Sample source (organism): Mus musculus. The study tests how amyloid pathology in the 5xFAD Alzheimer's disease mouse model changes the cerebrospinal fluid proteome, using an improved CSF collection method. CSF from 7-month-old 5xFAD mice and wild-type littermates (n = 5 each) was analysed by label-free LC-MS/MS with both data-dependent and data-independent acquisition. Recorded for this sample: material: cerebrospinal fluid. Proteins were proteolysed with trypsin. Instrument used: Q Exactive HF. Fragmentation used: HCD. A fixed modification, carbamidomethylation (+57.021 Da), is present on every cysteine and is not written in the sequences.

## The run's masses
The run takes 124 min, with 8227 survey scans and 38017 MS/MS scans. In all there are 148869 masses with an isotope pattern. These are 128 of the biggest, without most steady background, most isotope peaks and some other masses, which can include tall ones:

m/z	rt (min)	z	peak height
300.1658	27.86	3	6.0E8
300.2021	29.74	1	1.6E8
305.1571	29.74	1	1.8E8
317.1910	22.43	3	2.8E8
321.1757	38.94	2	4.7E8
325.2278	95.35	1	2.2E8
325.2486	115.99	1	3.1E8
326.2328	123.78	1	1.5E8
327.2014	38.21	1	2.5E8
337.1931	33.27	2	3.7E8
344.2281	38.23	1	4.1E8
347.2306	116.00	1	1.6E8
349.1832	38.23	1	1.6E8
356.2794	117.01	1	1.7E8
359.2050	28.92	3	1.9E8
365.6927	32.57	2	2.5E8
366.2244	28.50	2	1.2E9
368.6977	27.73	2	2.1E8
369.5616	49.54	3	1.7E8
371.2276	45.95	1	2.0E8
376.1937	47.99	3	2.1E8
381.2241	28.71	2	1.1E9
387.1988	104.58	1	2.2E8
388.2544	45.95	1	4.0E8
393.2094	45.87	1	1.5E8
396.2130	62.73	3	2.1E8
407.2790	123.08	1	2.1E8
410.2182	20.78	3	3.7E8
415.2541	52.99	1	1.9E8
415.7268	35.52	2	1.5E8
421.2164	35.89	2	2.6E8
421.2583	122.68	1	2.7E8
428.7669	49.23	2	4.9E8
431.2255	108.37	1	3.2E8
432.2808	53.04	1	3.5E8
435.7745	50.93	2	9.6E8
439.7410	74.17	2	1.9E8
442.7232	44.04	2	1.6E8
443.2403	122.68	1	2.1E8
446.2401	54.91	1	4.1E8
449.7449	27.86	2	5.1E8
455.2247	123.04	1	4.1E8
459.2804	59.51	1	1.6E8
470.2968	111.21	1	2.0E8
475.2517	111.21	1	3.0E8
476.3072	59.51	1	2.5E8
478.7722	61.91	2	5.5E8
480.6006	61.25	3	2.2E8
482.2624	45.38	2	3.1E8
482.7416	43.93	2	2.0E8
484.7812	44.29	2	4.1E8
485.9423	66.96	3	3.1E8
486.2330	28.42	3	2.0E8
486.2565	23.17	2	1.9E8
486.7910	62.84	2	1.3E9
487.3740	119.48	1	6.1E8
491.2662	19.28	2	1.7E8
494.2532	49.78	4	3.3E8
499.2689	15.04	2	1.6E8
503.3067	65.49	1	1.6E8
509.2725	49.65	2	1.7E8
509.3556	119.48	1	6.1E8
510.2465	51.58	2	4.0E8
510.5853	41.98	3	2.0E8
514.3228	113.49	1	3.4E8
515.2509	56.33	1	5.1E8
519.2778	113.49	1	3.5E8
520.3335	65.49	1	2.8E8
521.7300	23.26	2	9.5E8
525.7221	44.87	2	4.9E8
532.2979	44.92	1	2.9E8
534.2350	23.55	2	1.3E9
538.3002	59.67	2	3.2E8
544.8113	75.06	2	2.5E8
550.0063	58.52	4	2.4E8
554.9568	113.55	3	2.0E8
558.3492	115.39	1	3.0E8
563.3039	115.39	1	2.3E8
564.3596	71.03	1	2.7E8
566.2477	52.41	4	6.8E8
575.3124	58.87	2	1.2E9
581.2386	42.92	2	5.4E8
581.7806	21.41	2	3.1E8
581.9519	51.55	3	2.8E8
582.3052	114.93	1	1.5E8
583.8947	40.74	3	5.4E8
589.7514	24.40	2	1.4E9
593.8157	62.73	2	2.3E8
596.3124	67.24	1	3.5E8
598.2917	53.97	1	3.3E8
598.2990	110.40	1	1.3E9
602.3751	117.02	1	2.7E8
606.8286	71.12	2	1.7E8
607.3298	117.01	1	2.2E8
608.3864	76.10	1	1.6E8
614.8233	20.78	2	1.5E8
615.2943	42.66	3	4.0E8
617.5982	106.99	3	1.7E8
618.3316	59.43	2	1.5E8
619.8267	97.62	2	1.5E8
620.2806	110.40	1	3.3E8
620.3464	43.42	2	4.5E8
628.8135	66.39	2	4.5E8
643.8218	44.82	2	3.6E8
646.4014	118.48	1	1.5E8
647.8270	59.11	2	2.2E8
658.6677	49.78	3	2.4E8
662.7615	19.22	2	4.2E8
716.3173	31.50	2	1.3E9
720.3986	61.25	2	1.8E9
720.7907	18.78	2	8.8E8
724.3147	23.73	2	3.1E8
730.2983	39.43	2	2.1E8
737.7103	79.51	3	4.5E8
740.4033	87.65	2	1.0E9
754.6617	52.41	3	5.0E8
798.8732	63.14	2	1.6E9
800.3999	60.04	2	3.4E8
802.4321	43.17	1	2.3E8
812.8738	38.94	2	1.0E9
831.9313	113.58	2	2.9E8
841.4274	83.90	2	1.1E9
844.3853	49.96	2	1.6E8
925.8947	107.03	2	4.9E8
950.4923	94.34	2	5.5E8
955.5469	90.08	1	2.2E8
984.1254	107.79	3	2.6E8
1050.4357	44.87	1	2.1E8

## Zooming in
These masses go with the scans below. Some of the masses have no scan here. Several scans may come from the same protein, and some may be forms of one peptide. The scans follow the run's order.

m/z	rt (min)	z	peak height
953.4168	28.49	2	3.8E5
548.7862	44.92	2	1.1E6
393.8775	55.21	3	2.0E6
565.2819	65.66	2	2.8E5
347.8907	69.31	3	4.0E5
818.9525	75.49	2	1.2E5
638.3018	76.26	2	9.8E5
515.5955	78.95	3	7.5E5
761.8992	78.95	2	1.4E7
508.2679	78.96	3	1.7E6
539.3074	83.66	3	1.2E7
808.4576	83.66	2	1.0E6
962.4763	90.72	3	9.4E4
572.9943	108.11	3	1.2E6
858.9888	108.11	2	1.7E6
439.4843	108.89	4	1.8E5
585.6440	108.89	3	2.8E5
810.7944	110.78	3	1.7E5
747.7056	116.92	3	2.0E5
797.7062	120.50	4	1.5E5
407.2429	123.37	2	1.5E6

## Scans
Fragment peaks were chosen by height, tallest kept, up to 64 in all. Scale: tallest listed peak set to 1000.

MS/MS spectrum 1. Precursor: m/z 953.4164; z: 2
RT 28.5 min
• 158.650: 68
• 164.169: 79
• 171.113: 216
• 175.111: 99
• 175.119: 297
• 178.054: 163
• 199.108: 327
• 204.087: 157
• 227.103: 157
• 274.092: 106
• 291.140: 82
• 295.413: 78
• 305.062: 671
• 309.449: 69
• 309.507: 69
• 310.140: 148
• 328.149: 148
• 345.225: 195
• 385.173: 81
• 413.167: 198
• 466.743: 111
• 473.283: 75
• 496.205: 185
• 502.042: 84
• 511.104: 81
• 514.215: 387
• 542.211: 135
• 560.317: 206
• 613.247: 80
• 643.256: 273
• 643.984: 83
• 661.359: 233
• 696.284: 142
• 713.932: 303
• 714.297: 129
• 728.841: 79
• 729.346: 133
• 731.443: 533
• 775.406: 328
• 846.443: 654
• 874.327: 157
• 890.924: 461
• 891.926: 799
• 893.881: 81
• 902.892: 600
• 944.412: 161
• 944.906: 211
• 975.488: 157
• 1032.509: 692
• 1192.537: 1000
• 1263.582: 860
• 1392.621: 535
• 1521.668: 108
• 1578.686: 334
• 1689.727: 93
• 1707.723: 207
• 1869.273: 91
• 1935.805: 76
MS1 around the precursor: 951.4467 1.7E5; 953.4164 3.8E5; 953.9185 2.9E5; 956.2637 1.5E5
Marked peaks: 175.119 -> y1 +R, 345.225 -> y3 +AV, 473.283 -> y4 +Q, 560.317 -> y5 +S, 661.359 -> y6 +T, 775.406 -> y7 +N, 846.443 -> y8 +A, 975.488 -> y9 +E, 1032.509 -> y10 +G, 1192.537 -> y11 +C, 1263.582 -> y12 +A, 1392.621 -> y13 +E, 1521.668 -> y14 +E, 1578.686 -> y15 +G, 1707.723 -> y16 +E, 902.892 -> y17(2+) +P, 199.108 -> b2 +TP, 328.149 -> b3 +E, 385.173 -> b4 +G, 514.215 -> b5 +E, 643.256 -> b6 +E, 714.297 -> b7 +A, 874.327 -> b8 +C, 1689.727 -> y16-H2O, 893.881 -> y17-H2O(2+), 310.140 -> b3-H2O, 496.205 -> b5-H2O, 696.284 -> b7-H2O, 171.113 -> a2, 944.412 -> p-H2O(2+), 944.906 -> p-NH3(2+), 227.103 -> int. PE, 413.167 -> int. PEGE, 542.211 -> int. PEGEE, 613.247 -> int. PEGEEA
Shortlist:
  TPEGEEACGEANTSQAVR: 0.99
From: Vasorin (Vasn, Q9CZT5)

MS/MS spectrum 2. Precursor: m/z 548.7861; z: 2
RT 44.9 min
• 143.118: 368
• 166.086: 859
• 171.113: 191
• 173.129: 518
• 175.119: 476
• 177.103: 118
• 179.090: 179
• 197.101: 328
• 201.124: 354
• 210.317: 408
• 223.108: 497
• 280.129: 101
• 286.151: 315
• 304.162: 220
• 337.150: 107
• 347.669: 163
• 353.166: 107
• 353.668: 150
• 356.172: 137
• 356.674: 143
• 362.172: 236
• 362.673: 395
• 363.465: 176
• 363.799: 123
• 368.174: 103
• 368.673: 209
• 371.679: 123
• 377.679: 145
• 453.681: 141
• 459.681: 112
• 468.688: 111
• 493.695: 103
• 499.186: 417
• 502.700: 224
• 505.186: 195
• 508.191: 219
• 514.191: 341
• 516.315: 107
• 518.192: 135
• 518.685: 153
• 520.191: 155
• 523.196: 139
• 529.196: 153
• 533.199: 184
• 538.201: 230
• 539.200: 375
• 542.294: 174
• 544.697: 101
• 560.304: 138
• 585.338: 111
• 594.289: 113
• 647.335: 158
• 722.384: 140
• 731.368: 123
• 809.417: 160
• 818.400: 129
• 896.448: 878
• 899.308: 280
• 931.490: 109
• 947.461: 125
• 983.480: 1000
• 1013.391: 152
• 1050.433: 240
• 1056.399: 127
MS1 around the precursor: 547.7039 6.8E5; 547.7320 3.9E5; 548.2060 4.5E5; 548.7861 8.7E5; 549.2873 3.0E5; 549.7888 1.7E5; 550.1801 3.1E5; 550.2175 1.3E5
Marked peaks: 166.086 -> y1 +F, 223.108 -> y2 +G, 280.129 -> y3 +G, 337.150 -> y4 +G, 594.289 -> y7 +GSL, 722.384 -> y8 +K, 809.417 -> y9 +S, 896.448 -> y10 +S, 983.480 -> y11 +S, 201.124 -> b2 +IS, 560.304 -> b6, 647.335 -> b7 +S, 931.490 -> b11, 542.294 -> b6-H2O, 173.129 -> a2
Shortlist:
  ISSSKGSLGGGF: 0.99
From: Keratin, type I cytoskeletal 10 (KRT10, P13645, Homo sapiens) (or a close relative), a common contaminant

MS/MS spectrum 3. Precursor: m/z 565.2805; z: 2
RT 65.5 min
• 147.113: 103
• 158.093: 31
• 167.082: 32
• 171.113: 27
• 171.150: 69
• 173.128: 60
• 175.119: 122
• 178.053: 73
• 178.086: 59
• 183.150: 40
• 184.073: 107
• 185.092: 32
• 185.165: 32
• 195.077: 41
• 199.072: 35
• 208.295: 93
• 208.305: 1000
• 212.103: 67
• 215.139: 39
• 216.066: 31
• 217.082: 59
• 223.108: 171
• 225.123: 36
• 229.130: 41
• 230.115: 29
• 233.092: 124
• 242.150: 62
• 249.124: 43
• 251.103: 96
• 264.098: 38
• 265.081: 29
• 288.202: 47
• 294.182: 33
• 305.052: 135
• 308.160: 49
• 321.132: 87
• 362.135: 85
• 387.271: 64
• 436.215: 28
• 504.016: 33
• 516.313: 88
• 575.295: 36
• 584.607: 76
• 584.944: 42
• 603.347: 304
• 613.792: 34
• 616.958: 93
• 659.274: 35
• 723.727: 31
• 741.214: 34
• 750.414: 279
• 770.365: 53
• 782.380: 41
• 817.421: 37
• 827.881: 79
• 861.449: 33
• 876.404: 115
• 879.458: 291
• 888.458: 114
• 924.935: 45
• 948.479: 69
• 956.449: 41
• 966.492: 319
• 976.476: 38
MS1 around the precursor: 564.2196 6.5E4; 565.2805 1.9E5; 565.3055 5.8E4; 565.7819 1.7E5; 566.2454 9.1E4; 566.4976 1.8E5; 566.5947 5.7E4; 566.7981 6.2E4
Marked peaks: 175.119 -> y1 +R, 288.202 -> y2 +L, 387.271 -> y3 +V, 516.313 -> y4 +E, 603.347 -> y5 +S, 750.414 -> y6 +F, 879.458 -> y7 +E, 966.492 -> y8 +S, 251.103 -> b2 +YS, 158.093 -> y1-NH3, 861.449 -> y7-H2O, 948.479 -> y8-H2O, 233.092 -> b2-H2O, 362.135 -> b3-H2O, 223.108 -> a2
Shortlist:
  YSEFSEVLR: 0.99
From: Growth hormone receptor (Ghr, P16882)

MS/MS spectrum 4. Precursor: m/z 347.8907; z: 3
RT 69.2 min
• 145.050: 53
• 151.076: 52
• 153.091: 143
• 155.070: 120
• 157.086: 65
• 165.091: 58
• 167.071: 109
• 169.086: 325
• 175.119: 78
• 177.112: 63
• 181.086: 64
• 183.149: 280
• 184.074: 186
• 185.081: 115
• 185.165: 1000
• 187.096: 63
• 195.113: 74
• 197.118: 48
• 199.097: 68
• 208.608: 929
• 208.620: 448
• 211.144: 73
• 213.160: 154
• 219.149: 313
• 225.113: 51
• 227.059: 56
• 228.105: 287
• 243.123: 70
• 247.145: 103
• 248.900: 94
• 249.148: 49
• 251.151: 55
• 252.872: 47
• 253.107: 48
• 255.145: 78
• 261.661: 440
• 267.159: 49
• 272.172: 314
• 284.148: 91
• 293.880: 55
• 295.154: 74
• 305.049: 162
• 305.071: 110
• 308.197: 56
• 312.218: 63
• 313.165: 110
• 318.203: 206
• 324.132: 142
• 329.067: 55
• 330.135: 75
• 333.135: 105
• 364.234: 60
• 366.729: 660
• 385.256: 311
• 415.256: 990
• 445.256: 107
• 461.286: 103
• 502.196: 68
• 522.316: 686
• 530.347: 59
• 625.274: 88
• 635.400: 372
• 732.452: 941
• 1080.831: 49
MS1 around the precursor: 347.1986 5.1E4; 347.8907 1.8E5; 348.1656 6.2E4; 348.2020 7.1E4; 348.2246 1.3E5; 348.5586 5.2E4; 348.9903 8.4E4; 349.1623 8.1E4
Marked peaks: 175.119 -> y1 +R, 272.172 -> y2 +P, 385.256 -> y3 +L, 522.316 -> y4 +H, 261.661 -> y4(2+), 635.400 -> y5 +L, 318.203 -> y5(2+), 732.452 -> y6 +P, 366.729 -> y6(2+), 415.256 -> y7(2+) +P, 213.160 -> b2 +VL, 255.145 -> y2-NH3, 185.165 -> a2, 183.149 -> int. LP-CO, 195.113 -> int. PP, 211.144 -> int. LP, 251.151 -> int. LH, 308.197 -> int. LPP, 364.234 -> int. LHL, 445.256 -> int. PPLH, 461.286 -> int. PLHL
Shortlist:
  VLPPLHLPR: 0.99
From: Vasorin (Vasn, Q9CZT5)

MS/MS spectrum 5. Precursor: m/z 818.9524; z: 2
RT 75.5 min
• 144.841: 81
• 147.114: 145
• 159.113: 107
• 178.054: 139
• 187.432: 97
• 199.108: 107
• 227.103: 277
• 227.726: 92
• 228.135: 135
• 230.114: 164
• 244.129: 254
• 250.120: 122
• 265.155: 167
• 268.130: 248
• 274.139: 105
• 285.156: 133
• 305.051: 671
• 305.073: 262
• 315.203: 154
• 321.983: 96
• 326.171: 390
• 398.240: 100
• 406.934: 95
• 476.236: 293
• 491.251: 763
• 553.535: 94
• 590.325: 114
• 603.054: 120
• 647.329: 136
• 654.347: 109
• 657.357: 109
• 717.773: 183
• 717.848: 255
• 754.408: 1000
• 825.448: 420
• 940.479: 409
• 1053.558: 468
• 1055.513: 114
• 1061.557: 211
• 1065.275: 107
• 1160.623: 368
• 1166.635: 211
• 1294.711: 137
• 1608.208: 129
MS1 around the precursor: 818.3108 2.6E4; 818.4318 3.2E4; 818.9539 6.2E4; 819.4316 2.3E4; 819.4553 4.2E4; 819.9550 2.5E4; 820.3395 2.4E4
Marked peaks: 147.114 -> y1 +K, 657.357 -> y6, 754.408 -> y7 +P, 825.448 -> y8 +A, 940.479 -> y9 +D, 1053.558 -> y10 +L, 1166.635 -> y11 +L, 1294.711 -> y12 +Q, 244.129 -> b3 +SVG, 159.113 -> a2, 285.156 -> int. GVQ, 398.240 -> int. GVQL
Shortlist:
  SVGVQLLDAPPGQEVK: 0.99
From: Complement C4-B (C4b, P01029) (or a close relative)

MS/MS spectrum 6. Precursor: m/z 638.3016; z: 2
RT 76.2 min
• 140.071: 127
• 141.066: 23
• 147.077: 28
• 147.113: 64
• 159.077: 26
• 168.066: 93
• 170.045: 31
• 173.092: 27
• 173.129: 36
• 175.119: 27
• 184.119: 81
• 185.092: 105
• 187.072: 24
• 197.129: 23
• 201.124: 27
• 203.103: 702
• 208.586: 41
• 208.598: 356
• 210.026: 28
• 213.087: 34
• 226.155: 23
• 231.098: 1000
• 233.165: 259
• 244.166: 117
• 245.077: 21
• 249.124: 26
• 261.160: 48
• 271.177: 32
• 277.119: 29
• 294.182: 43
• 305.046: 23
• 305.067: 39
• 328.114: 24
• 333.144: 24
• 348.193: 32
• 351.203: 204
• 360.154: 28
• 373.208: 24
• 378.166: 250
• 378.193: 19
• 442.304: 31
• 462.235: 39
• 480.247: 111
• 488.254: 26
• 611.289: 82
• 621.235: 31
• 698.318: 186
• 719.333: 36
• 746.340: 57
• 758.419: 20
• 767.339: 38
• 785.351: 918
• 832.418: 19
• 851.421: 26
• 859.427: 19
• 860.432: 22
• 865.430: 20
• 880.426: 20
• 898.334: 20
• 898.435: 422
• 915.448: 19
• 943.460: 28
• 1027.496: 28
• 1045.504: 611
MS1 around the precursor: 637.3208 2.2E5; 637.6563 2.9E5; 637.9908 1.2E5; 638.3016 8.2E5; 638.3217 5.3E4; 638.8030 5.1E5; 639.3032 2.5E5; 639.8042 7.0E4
Marked peaks: 147.113 -> y1 +K, 294.182 -> y2 +F, 351.203 -> y3 +G, 480.247 -> y4 +E, 611.289 -> y5 +M, 698.318 -> y6 +S, 785.351 -> y7 +S, 898.435 -> y8 +I, 1045.504 -> y9 +F, 231.098 -> b2 +TE, 378.166 -> b3 +F, 462.235 -> y4-H2O, 767.339 -> y7-H2O, 880.426 -> y8-H2O, 1027.496 -> y9-H2O, 213.087 -> b2-H2O, 360.154 -> b3-H2O, 203.103 -> a2, 159.077 -> int. EG-CO, 173.129 -> int. IS-CO, 187.072 -> int. EG, 201.124 -> int. IS, 233.165 -> int. FI-CO, 249.124 -> int. EF-CO, 261.160 -> int. FI, 277.119 -> int. EF, 348.193 -> int. FIS
Shortlist:
  TEFISSMEGFK: 0.99
From: Gamma-glutamyl hydrolase (Ggh, Q9Z0L8)

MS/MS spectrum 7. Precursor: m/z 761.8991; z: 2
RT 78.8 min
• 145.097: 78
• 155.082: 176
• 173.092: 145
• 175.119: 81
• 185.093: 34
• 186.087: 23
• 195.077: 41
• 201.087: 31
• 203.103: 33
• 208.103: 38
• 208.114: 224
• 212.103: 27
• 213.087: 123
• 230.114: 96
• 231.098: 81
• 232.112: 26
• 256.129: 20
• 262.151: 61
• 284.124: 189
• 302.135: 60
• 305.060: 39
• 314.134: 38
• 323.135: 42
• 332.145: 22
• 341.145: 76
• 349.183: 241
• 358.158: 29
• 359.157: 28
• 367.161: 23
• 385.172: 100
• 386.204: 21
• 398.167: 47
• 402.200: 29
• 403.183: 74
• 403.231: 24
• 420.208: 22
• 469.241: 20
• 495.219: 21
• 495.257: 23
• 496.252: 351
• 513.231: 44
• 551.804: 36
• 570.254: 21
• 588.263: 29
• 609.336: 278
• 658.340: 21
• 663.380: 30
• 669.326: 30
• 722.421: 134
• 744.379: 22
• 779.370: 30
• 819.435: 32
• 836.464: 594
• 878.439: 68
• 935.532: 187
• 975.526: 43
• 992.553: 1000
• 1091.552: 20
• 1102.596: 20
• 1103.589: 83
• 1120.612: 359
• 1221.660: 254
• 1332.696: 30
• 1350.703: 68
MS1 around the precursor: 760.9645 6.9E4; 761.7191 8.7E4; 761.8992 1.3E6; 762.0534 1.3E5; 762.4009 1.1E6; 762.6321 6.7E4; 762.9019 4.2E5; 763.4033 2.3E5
Marked peaks: 175.119 -> y1 +R, 262.151 -> y2 +S, 349.183 -> y3 +S, 496.252 -> y4 +F, 609.336 -> y5 +L, 722.421 -> y6 +L, 836.464 -> y7 +N, 935.532 -> y8 +V, 992.553 -> y9 +G, 1120.612 -> y10 +Q, 1221.660 -> y11 +T, 1350.703 -> y12 +E, 173.092 -> b2 +AT, 302.135 -> b3 +E, 403.183 -> b4 +T, 588.263 -> b6 +QG, 819.435 -> y7-NH3, 975.526 -> y9-NH3, 1102.596 -> y10-H2O, 1103.589 -> y10-NH3, 551.804 -> y10-H2O(2+), 1332.696 -> y12-H2O, 155.082 -> b2-H2O, 284.124 -> b3-H2O, 385.172 -> b4-H2O, 513.231 -> b5-H2O, 570.254 -> b6-H2O, 669.326 -> b7-H2O, 145.097 -> a2, 186.087 -> int. QG, 203.103 -> int. TE-CO, 212.103 -> int. TQ-H2O, 213.087 -> int. TE-H2O, 230.114 -> int. TQ, 231.098 -> int. TE, 314.134 -> int. TET-H2O, 332.145 -> int. TET, 341.145 -> int. ETQ-H2O, 359.157 -> int. ETQ, 386.204 -> int. TQGV
Shortlist:
  ATETQGVNLLFSSR: 0.99
From: Complement C4-B (C4b, P01029)

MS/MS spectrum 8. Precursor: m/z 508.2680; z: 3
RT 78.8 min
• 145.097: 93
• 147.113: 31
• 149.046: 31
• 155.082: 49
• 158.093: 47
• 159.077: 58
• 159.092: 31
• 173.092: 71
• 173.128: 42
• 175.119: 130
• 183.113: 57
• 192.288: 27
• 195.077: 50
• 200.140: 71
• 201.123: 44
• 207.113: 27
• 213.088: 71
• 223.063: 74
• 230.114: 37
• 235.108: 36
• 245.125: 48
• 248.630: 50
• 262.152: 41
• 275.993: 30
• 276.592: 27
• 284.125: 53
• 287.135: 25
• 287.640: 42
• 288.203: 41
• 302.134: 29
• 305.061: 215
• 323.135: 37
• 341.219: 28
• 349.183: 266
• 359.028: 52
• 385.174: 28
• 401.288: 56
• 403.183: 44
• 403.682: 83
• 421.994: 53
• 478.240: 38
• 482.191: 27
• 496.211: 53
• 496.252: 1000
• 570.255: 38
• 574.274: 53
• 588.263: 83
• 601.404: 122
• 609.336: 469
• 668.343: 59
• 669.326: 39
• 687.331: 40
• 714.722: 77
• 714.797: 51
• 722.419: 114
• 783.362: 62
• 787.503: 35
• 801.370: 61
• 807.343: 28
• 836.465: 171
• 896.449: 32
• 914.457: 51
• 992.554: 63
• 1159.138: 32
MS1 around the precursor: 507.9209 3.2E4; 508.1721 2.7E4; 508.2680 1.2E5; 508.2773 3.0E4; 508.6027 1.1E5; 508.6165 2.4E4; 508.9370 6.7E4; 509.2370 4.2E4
The same neutral mass as scan 7, at another charge and at about the same time. Shared peaks include that scan's y1, y2, y3, y4, y5, y6, y7 and y9.
Marked peaks: 175.119 -> y1 +R, 262.152 -> y2 +S, 349.183 -> y3 +S, 496.252 -> y4 +F, 248.630 -> y4(2+), 609.336 -> y5 +L, 722.419 -> y6 +L, 836.465 -> y7 +N, 992.554 -> y9 +GV, 173.092 -> b2 +AT, 302.134 -> b3 +E, 403.183 -> b4 +T, 588.263 -> b6 +QG, 687.331 -> b7 +V, 801.370 -> b8 +N, 914.457 -> b9 +L, 158.093 -> y1-NH3, 245.125 -> y2-NH3, 478.240 -> y4-H2O, 155.082 -> b2-H2O, 284.125 -> b3-H2O, 385.174 -> b4-H2O, 570.255 -> b6-H2O, 669.326 -> b7-H2O, 783.362 -> b8-H2O, 896.449 -> b9-H2O, 145.097 -> a2, 207.113 -> int. FS-CO, 230.114 -> int. TQ, 235.108 -> int. FS, 287.135 -> int. TQG, 341.219 -> int. NLL
Shortlist:
  ATETQGVNLLFSSR: 0.99
From: Complement C4-B (C4b, P01029)

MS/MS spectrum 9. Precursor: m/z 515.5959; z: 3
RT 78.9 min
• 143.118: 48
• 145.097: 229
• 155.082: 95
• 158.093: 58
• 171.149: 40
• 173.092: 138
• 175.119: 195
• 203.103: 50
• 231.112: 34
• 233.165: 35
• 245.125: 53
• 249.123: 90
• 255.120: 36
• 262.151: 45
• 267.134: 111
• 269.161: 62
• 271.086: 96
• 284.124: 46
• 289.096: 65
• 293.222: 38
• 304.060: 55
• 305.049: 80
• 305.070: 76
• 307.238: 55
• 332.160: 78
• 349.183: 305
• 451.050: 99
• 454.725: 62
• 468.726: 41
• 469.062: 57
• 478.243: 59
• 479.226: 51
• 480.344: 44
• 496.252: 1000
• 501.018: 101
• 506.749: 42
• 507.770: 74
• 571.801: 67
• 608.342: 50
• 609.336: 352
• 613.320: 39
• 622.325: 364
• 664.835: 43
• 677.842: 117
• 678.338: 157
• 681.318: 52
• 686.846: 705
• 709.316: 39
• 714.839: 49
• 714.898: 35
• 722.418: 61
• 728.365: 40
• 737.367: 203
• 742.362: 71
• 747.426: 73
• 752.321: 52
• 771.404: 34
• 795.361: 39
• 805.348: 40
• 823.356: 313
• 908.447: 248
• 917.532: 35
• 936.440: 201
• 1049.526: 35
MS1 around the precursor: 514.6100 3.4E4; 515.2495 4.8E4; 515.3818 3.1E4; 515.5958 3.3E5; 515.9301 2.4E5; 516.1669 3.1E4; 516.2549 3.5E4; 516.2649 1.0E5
Marked peaks: -
Shortlist: no reliable match

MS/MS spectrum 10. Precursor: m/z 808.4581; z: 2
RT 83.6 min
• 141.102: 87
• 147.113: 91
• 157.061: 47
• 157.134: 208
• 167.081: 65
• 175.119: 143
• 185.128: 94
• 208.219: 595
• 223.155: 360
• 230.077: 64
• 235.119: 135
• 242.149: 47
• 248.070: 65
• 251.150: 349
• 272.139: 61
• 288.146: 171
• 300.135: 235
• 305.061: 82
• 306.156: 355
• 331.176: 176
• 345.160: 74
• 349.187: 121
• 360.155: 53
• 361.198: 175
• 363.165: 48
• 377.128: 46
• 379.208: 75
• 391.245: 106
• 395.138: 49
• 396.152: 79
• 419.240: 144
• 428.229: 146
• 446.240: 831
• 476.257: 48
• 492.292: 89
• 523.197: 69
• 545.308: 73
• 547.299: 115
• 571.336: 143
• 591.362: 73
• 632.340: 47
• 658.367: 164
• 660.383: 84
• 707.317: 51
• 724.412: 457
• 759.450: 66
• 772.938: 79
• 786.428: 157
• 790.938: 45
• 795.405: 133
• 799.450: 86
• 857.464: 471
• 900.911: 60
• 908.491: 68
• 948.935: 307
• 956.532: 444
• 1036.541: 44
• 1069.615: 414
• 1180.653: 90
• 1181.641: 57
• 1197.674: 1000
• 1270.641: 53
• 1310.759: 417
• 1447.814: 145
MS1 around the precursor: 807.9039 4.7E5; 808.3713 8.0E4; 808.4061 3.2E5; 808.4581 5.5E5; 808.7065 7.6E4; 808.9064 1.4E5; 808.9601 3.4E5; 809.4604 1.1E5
Marked peaks: 175.119 -> y1 +R, 571.336 -> y4 +PWL, 658.367 -> y5 +S, 786.428 -> y6 +Q, 857.464 -> y7 +A, 956.532 -> y8 +V, 1069.615 -> y9 +L, 1197.674 -> y10 +Q, 1310.759 -> y11 +I, 1447.814 -> y12 +H, 724.412 -> y12(2+), 772.938 -> y13(2+) +P, 306.156 -> b3 +APH, 419.240 -> b4 +I, 547.299 -> b5 +Q, 660.383 -> b6 +L, 759.450 -> b7 +V, 1180.653 -> y10-NH3, 288.146 -> b3-H2O, 141.102 -> a2, 391.245 -> a4, 799.450 -> p-H2O(2+), 223.155 -> int. HI-CO, 235.119 -> int. PH, 242.149 -> int. IQ, 251.150 -> int. HI, 379.208 -> int. HIQ, 492.292 -> int. HIQL
Shortlist:
  APHIQLVAQSPWLR: 0.99
From: Complement C4-B (C4b, P01029)

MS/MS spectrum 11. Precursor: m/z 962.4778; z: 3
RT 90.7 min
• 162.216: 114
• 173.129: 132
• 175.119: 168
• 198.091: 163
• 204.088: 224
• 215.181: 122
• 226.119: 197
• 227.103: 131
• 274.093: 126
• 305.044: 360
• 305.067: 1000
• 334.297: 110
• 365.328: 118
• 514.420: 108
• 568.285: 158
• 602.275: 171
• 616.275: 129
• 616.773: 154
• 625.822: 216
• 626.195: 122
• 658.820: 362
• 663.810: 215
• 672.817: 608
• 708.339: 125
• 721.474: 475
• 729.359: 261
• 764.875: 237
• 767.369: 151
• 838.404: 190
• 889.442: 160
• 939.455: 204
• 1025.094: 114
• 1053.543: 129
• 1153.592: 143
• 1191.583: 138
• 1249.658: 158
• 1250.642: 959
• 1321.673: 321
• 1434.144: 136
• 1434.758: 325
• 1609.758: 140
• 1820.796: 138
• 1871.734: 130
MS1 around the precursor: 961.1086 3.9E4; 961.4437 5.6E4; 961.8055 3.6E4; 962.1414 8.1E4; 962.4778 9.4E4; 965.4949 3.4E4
Marked peaks: 175.119 -> y1 +R, 767.369 -> y6, 838.404 -> y7 +A, 939.455 -> y8 +T, 1153.592 -> y10 +TL, 1250.642 -> y11 +P, 625.822 -> y11(2+), 1321.673 -> y12 +A, 1434.758 -> y13 +L, 568.285 -> y10-H2O(2+)
Shortlist:
  LPRSCAEQ[+0.9840]TMIYLAPTLTASNYLDR: 0.80
  LPRSCAEQTMIYLAPTLTASNYLDR picked at isotope +1: 0.10
From: a variant or close relative of Complement C4-B (C4b, P01029)

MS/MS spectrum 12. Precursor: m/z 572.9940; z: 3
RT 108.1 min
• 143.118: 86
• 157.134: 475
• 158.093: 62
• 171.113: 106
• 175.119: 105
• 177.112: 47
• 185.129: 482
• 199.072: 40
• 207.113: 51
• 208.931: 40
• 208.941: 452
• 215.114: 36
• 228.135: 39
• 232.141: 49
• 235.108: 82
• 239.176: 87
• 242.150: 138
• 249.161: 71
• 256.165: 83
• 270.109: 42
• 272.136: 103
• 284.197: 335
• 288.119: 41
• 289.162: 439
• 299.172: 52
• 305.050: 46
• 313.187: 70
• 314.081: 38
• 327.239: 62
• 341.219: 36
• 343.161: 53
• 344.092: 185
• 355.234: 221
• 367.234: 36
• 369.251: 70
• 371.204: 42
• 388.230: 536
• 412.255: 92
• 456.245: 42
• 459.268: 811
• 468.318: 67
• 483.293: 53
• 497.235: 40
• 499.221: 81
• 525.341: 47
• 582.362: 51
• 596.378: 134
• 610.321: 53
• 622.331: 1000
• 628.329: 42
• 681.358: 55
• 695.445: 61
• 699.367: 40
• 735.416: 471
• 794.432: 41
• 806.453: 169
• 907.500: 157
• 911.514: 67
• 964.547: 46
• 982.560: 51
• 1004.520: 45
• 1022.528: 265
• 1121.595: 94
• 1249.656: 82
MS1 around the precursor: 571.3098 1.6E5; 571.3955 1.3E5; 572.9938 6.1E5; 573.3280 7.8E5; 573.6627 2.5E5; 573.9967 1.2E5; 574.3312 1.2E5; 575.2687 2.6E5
Marked peaks: 175.119 -> y1 +R, 232.141 -> y2 +G, 289.162 -> y3 +G, 388.230 -> y4 +V, 459.268 -> y5 +A, 622.331 -> y6 +Y, 735.416 -> y7 +L, 806.453 -> y8 +A, 907.500 -> y9 +T, 1022.528 -> y10 +D, 1121.595 -> y11 +V, 1249.656 -> y13 +GA, 185.129 -> b2 +AL, 284.197 -> b3 +V, 355.234 -> b4 +A, 468.318 -> b5 +L, 525.341 -> b6 +G, 596.378 -> b7 +A, 695.445 -> b8 +V, 911.514 -> b10 +DT, 982.560 -> b11 +A, 158.093 -> y1-NH3, 215.114 -> y2-NH3, 272.136 -> y3-NH3, 371.204 -> y4-NH3, 1004.520 -> y10-H2O, 964.547 -> b11-H2O, 157.134 -> a2, 327.239 -> a4, 143.118 -> int. VA-CO, 171.113 -> int. VA, 207.113 -> int. YA-CO, 228.135 -> int. GAV, 235.108 -> int. YA, 242.150 -> int. ALG, 270.109 -> int. DTA-H2O, 288.119 -> int. DTA, 313.187 -> int. ALGA, 341.219 -> int. VALG, 343.161 -> int. GAVD
Shortlist:
  ALVALGAVDTALYAVGGR: 0.99
From: a variant or close relative of Complement C4-B (C4b, P01029)

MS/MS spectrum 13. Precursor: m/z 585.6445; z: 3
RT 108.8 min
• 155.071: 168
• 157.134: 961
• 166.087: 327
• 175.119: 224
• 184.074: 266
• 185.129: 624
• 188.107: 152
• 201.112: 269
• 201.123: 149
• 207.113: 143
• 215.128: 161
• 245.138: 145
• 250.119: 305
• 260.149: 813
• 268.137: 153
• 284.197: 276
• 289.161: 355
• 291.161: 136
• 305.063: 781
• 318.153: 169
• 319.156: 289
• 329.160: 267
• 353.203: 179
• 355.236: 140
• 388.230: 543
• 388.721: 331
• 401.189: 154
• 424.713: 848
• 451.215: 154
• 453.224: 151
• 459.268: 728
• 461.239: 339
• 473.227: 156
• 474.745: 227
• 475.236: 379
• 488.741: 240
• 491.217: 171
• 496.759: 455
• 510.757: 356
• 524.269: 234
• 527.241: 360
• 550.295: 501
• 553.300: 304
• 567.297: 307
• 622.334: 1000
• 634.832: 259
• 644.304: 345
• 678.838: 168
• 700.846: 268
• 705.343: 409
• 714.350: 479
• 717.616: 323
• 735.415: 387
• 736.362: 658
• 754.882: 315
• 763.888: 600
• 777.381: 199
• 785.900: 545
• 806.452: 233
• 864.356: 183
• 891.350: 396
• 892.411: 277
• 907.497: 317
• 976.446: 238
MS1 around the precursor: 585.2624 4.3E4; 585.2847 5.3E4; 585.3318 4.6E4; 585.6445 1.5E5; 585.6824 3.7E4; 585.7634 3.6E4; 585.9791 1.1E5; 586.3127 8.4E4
Against scan 12, this peptide measures about 37.95 Da heavier. Shared peaks include scan 12's y1, y3, y4, y5, y6, y7, y8 and y9.
Marked peaks: 175.119 -> y1 +R, 289.161 -> y3 +GG, 388.230 -> y4 +V, 459.268 -> y5 +A, 622.334 -> y6 +Y, 735.415 -> y7 +L, 806.452 -> y8 +A, 907.497 -> y9 +T, 644.304 -> y13(2+), 700.846 -> y14(2+) +L, 736.362 -> y15(2+) +A, 785.900 -> y16(2+) +V, 524.269 -> y16(3+), 185.129 -> b2 +AL, 284.197 -> b3 +V, 355.236 -> b4 +A, 777.381 -> y16-NH3(2+), 157.134 -> a2
Shortlist:
  ALVALGAVDTALYAVGGR + a calcium ion in place of two protons (+37.947 Da) (site open): 0.90
From: a variant or close relative of Complement C4-B (C4b, P01029)

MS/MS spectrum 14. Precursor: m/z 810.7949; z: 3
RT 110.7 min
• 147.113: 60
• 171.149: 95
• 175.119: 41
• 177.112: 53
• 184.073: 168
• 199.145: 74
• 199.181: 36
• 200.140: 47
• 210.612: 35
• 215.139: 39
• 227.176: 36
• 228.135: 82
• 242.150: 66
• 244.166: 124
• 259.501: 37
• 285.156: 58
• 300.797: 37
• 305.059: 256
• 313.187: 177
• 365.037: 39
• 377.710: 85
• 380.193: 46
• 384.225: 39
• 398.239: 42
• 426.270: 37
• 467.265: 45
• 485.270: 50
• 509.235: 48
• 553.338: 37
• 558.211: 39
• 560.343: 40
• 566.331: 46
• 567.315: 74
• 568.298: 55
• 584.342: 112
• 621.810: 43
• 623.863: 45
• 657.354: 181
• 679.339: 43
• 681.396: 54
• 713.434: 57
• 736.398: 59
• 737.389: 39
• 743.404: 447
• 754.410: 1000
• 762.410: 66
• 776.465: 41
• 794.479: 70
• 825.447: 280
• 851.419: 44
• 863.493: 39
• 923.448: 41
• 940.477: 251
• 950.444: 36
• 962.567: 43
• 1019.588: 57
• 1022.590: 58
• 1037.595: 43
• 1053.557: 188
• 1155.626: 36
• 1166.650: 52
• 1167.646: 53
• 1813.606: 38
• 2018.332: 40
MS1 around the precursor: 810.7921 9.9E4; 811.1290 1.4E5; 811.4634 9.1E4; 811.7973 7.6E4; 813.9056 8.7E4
Against scan 5, the neutral mass is about 793.47 Da heavier. The peaks in common include scan 5's y1, y6, y7, y8, y9, y10 and y11. Moved by the same mass: scan 5's b3 to 1037.595 (b11 here).
Marked peaks: 147.113 -> y1 +K, 657.354 -> y6, 754.410 -> y7 +P, 377.710 -> y7(2+), 825.447 -> y8 +A, 940.477 -> y9 +D, 1053.557 -> y10 +L, 1166.650 -> y11 +L, 199.145 -> b2 +VV, 313.187 -> b3 +N, 426.270 -> b4 +L, 584.342 -> b6 +GT, 681.396 -> b7 +P, 794.479 -> b8 +L, 1037.595 -> b11 +SVG, 485.270 -> y4-H2O, 736.398 -> y7-H2O, 737.389 -> y7-NH3, 923.448 -> y9-NH3, 566.331 -> b6-H2O, 567.315 -> b6-NH3, 776.465 -> b8-H2O, 863.493 -> b9-H2O, 962.567 -> b10-H2O, 1019.588 -> b11-H2O, 171.149 -> a2, 199.181 -> int. LL-CO, 200.140 -> int. NL-CO, 227.176 -> int. LL, 228.135 -> int. NL, 242.150 -> int. QL, 285.156 -> int. NLG, 380.193 -> int. PPGQ, 384.225 -> int. VNLG, 398.239 -> int. GVQL, 509.235 -> int. PPGQE, 553.338 -> int. PLSVGV, 1167.646 -> y11 iso1
Shortlist:
  VVNLGTPLSVGVQLLDAPPGQEVK: 0.99
From: Complement C4-B (C4b, P01029) (or a close relative)

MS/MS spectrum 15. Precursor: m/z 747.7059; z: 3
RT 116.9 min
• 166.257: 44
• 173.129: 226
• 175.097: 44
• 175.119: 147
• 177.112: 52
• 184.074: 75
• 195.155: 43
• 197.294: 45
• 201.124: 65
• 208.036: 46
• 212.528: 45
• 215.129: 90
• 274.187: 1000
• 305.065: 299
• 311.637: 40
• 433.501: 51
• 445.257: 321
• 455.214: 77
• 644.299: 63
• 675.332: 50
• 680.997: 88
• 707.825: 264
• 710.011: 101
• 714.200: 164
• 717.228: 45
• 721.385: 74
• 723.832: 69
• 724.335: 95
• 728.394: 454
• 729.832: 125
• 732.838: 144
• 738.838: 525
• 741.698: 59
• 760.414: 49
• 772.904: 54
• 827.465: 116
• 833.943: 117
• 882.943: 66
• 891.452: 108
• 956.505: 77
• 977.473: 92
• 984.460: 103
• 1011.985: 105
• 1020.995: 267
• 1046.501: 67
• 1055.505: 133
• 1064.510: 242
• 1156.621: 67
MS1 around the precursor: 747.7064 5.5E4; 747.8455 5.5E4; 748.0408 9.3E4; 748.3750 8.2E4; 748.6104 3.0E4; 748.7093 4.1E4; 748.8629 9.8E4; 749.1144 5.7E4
Marked peaks: -
Shortlist: none found

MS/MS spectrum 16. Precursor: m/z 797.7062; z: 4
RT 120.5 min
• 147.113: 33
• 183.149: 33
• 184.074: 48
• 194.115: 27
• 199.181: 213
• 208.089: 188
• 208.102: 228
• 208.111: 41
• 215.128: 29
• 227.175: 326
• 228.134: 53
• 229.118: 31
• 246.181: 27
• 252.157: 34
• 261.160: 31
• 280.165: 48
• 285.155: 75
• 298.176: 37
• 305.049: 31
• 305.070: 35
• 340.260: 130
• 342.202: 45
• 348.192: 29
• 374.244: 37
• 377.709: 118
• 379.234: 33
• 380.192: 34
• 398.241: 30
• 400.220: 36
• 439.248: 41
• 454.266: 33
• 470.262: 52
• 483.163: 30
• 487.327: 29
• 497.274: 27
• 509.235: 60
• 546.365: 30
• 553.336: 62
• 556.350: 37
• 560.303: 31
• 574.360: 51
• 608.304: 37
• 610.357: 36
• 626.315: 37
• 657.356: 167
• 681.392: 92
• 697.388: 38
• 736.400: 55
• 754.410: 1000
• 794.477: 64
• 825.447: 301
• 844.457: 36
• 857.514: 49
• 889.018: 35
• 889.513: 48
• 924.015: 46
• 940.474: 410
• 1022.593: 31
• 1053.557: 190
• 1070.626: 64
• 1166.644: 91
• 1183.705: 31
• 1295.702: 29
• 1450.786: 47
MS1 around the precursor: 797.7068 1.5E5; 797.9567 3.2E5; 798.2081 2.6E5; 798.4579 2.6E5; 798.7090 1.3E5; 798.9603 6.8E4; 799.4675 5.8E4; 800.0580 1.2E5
Compared with scan 14, this peptide measures about 757.43 Da heavier. The peaks in common include that scan's y1, y6, y7, y7(2+), y8, y9, y10 and y11. Shifted by that mass: scan 14's b3 to 1070.626 (b10 here), b4 to 1183.705 (b11 here).
Marked peaks: 147.113 -> y1 +K, 246.181 -> y2 +V, 560.303 -> y5 +GQE, 657.356 -> y6 +P, 754.410 -> y7 +P, 377.709 -> y7(2+), 825.447 -> y8 +A, 940.474 -> y9 +D, 1053.557 -> y10 +L, 1166.644 -> y11 +L, 697.388 -> y13(2+) +VQ, 1450.786 -> y14 +G, 924.015 -> y18(2+), 227.175 -> b2 +LL, 340.260 -> b3 +L, 487.327 -> b4 +F, 574.360 -> b5 +S, 857.514 -> b8 +PSV, 1070.626 -> b10 +VN, 1183.705 -> b11 +L, 736.400 -> y7-H2O, 556.350 -> b5-H2O, 199.181 -> a2, 546.365 -> a5, 228.134 -> int. NL, 229.118 -> int. LD, 261.160 -> int. LF, 280.165 -> int. PLS-H2O, 285.155 -> int. NLG, 298.176 -> int. PLS, 342.202 -> int. LLD, 348.192 -> int. LFS, 374.244 -> int. LLF, 380.192 -> int. PPGQ, 398.241 -> int. GVQL, 400.220 -> int. SVVN, 454.266 -> int. PLSVG, 470.262 -> int. QLLD, 497.274 -> int. PSVVN, 509.235 -> int. PPGQE, 553.336 -> int. PLSVGV, 608.304 -> int. PPGQEV, 610.357 -> int. PSVVNL
Shortlist:
  LLLFSPSVVNLGTPLSVGVQLLDAPPGQEVK: 0.99
From: Complement C4-B (C4b, P01029) (or a close relative)

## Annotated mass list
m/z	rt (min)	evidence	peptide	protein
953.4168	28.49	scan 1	TPEGEEACGEANTSQAVR	Vasn
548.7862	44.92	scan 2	ISSSKGSLGGGF	KRT10 of Homo sapiens (or a close relative), a contaminant
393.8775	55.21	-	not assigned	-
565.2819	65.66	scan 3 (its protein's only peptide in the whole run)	YSEFSEVLR	Ghr (rests on one peptide)
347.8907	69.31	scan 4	VLPPLHLPR	Vasn
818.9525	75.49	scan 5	SVGVQLLDAPPGQEVK	C4b (or a close relative)
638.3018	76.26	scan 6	TEFISSMEGFK	Ggh
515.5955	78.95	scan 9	not assigned	-
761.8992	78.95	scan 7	ATETQGVNLLFSSR	C4b
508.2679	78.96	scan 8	ATETQGVNLLFSSR	C4b
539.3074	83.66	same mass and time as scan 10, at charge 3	APHIQLVAQSPWLR	C4b
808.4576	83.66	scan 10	APHIQLVAQSPWLR	C4b
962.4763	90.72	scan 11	LPRSCAEQ[+0.9840]TMIYLAPTLTASNYLDR (uncertain)	a variant or close relative of C4b
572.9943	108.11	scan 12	ALVALGAVDTALYAVGGR	a variant or close relative of C4b
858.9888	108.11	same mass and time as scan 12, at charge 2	ALVALGAVDTALYAVGGR	a variant or close relative of C4b
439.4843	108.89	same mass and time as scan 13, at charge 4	ALVALGAVDTALYAVGGR and a calcium ion in place of two protons (+37.947 Da), position not fixed by the fragments	a variant or close relative of C4b
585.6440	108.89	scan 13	ALVALGAVDTALYAVGGR with a calcium ion in place of two protons (+37.947 Da) (unlocalised)	a variant or close relative of C4b
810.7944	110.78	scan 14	VVNLGTPLSVGVQLLDAPPGQEVK	C4b (or a close relative)
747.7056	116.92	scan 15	not assigned	-
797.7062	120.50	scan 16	LLLFSPSVVNLGTPLSVGVQLLDAPPGQEVK	C4b (or a close relative)
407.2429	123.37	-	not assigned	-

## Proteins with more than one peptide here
- Scans 1 and 4: 2 peptides of Vasorin (Vasn, Q9CZT5). These scans cover residues 163-171 and 544-561 of its 673 residues.
- Scans 5, 7, 8, 10, 11, 12, 13, 14 and 16: 7 peptides of Complement C4-B (C4b, P01029) or of its close relatives.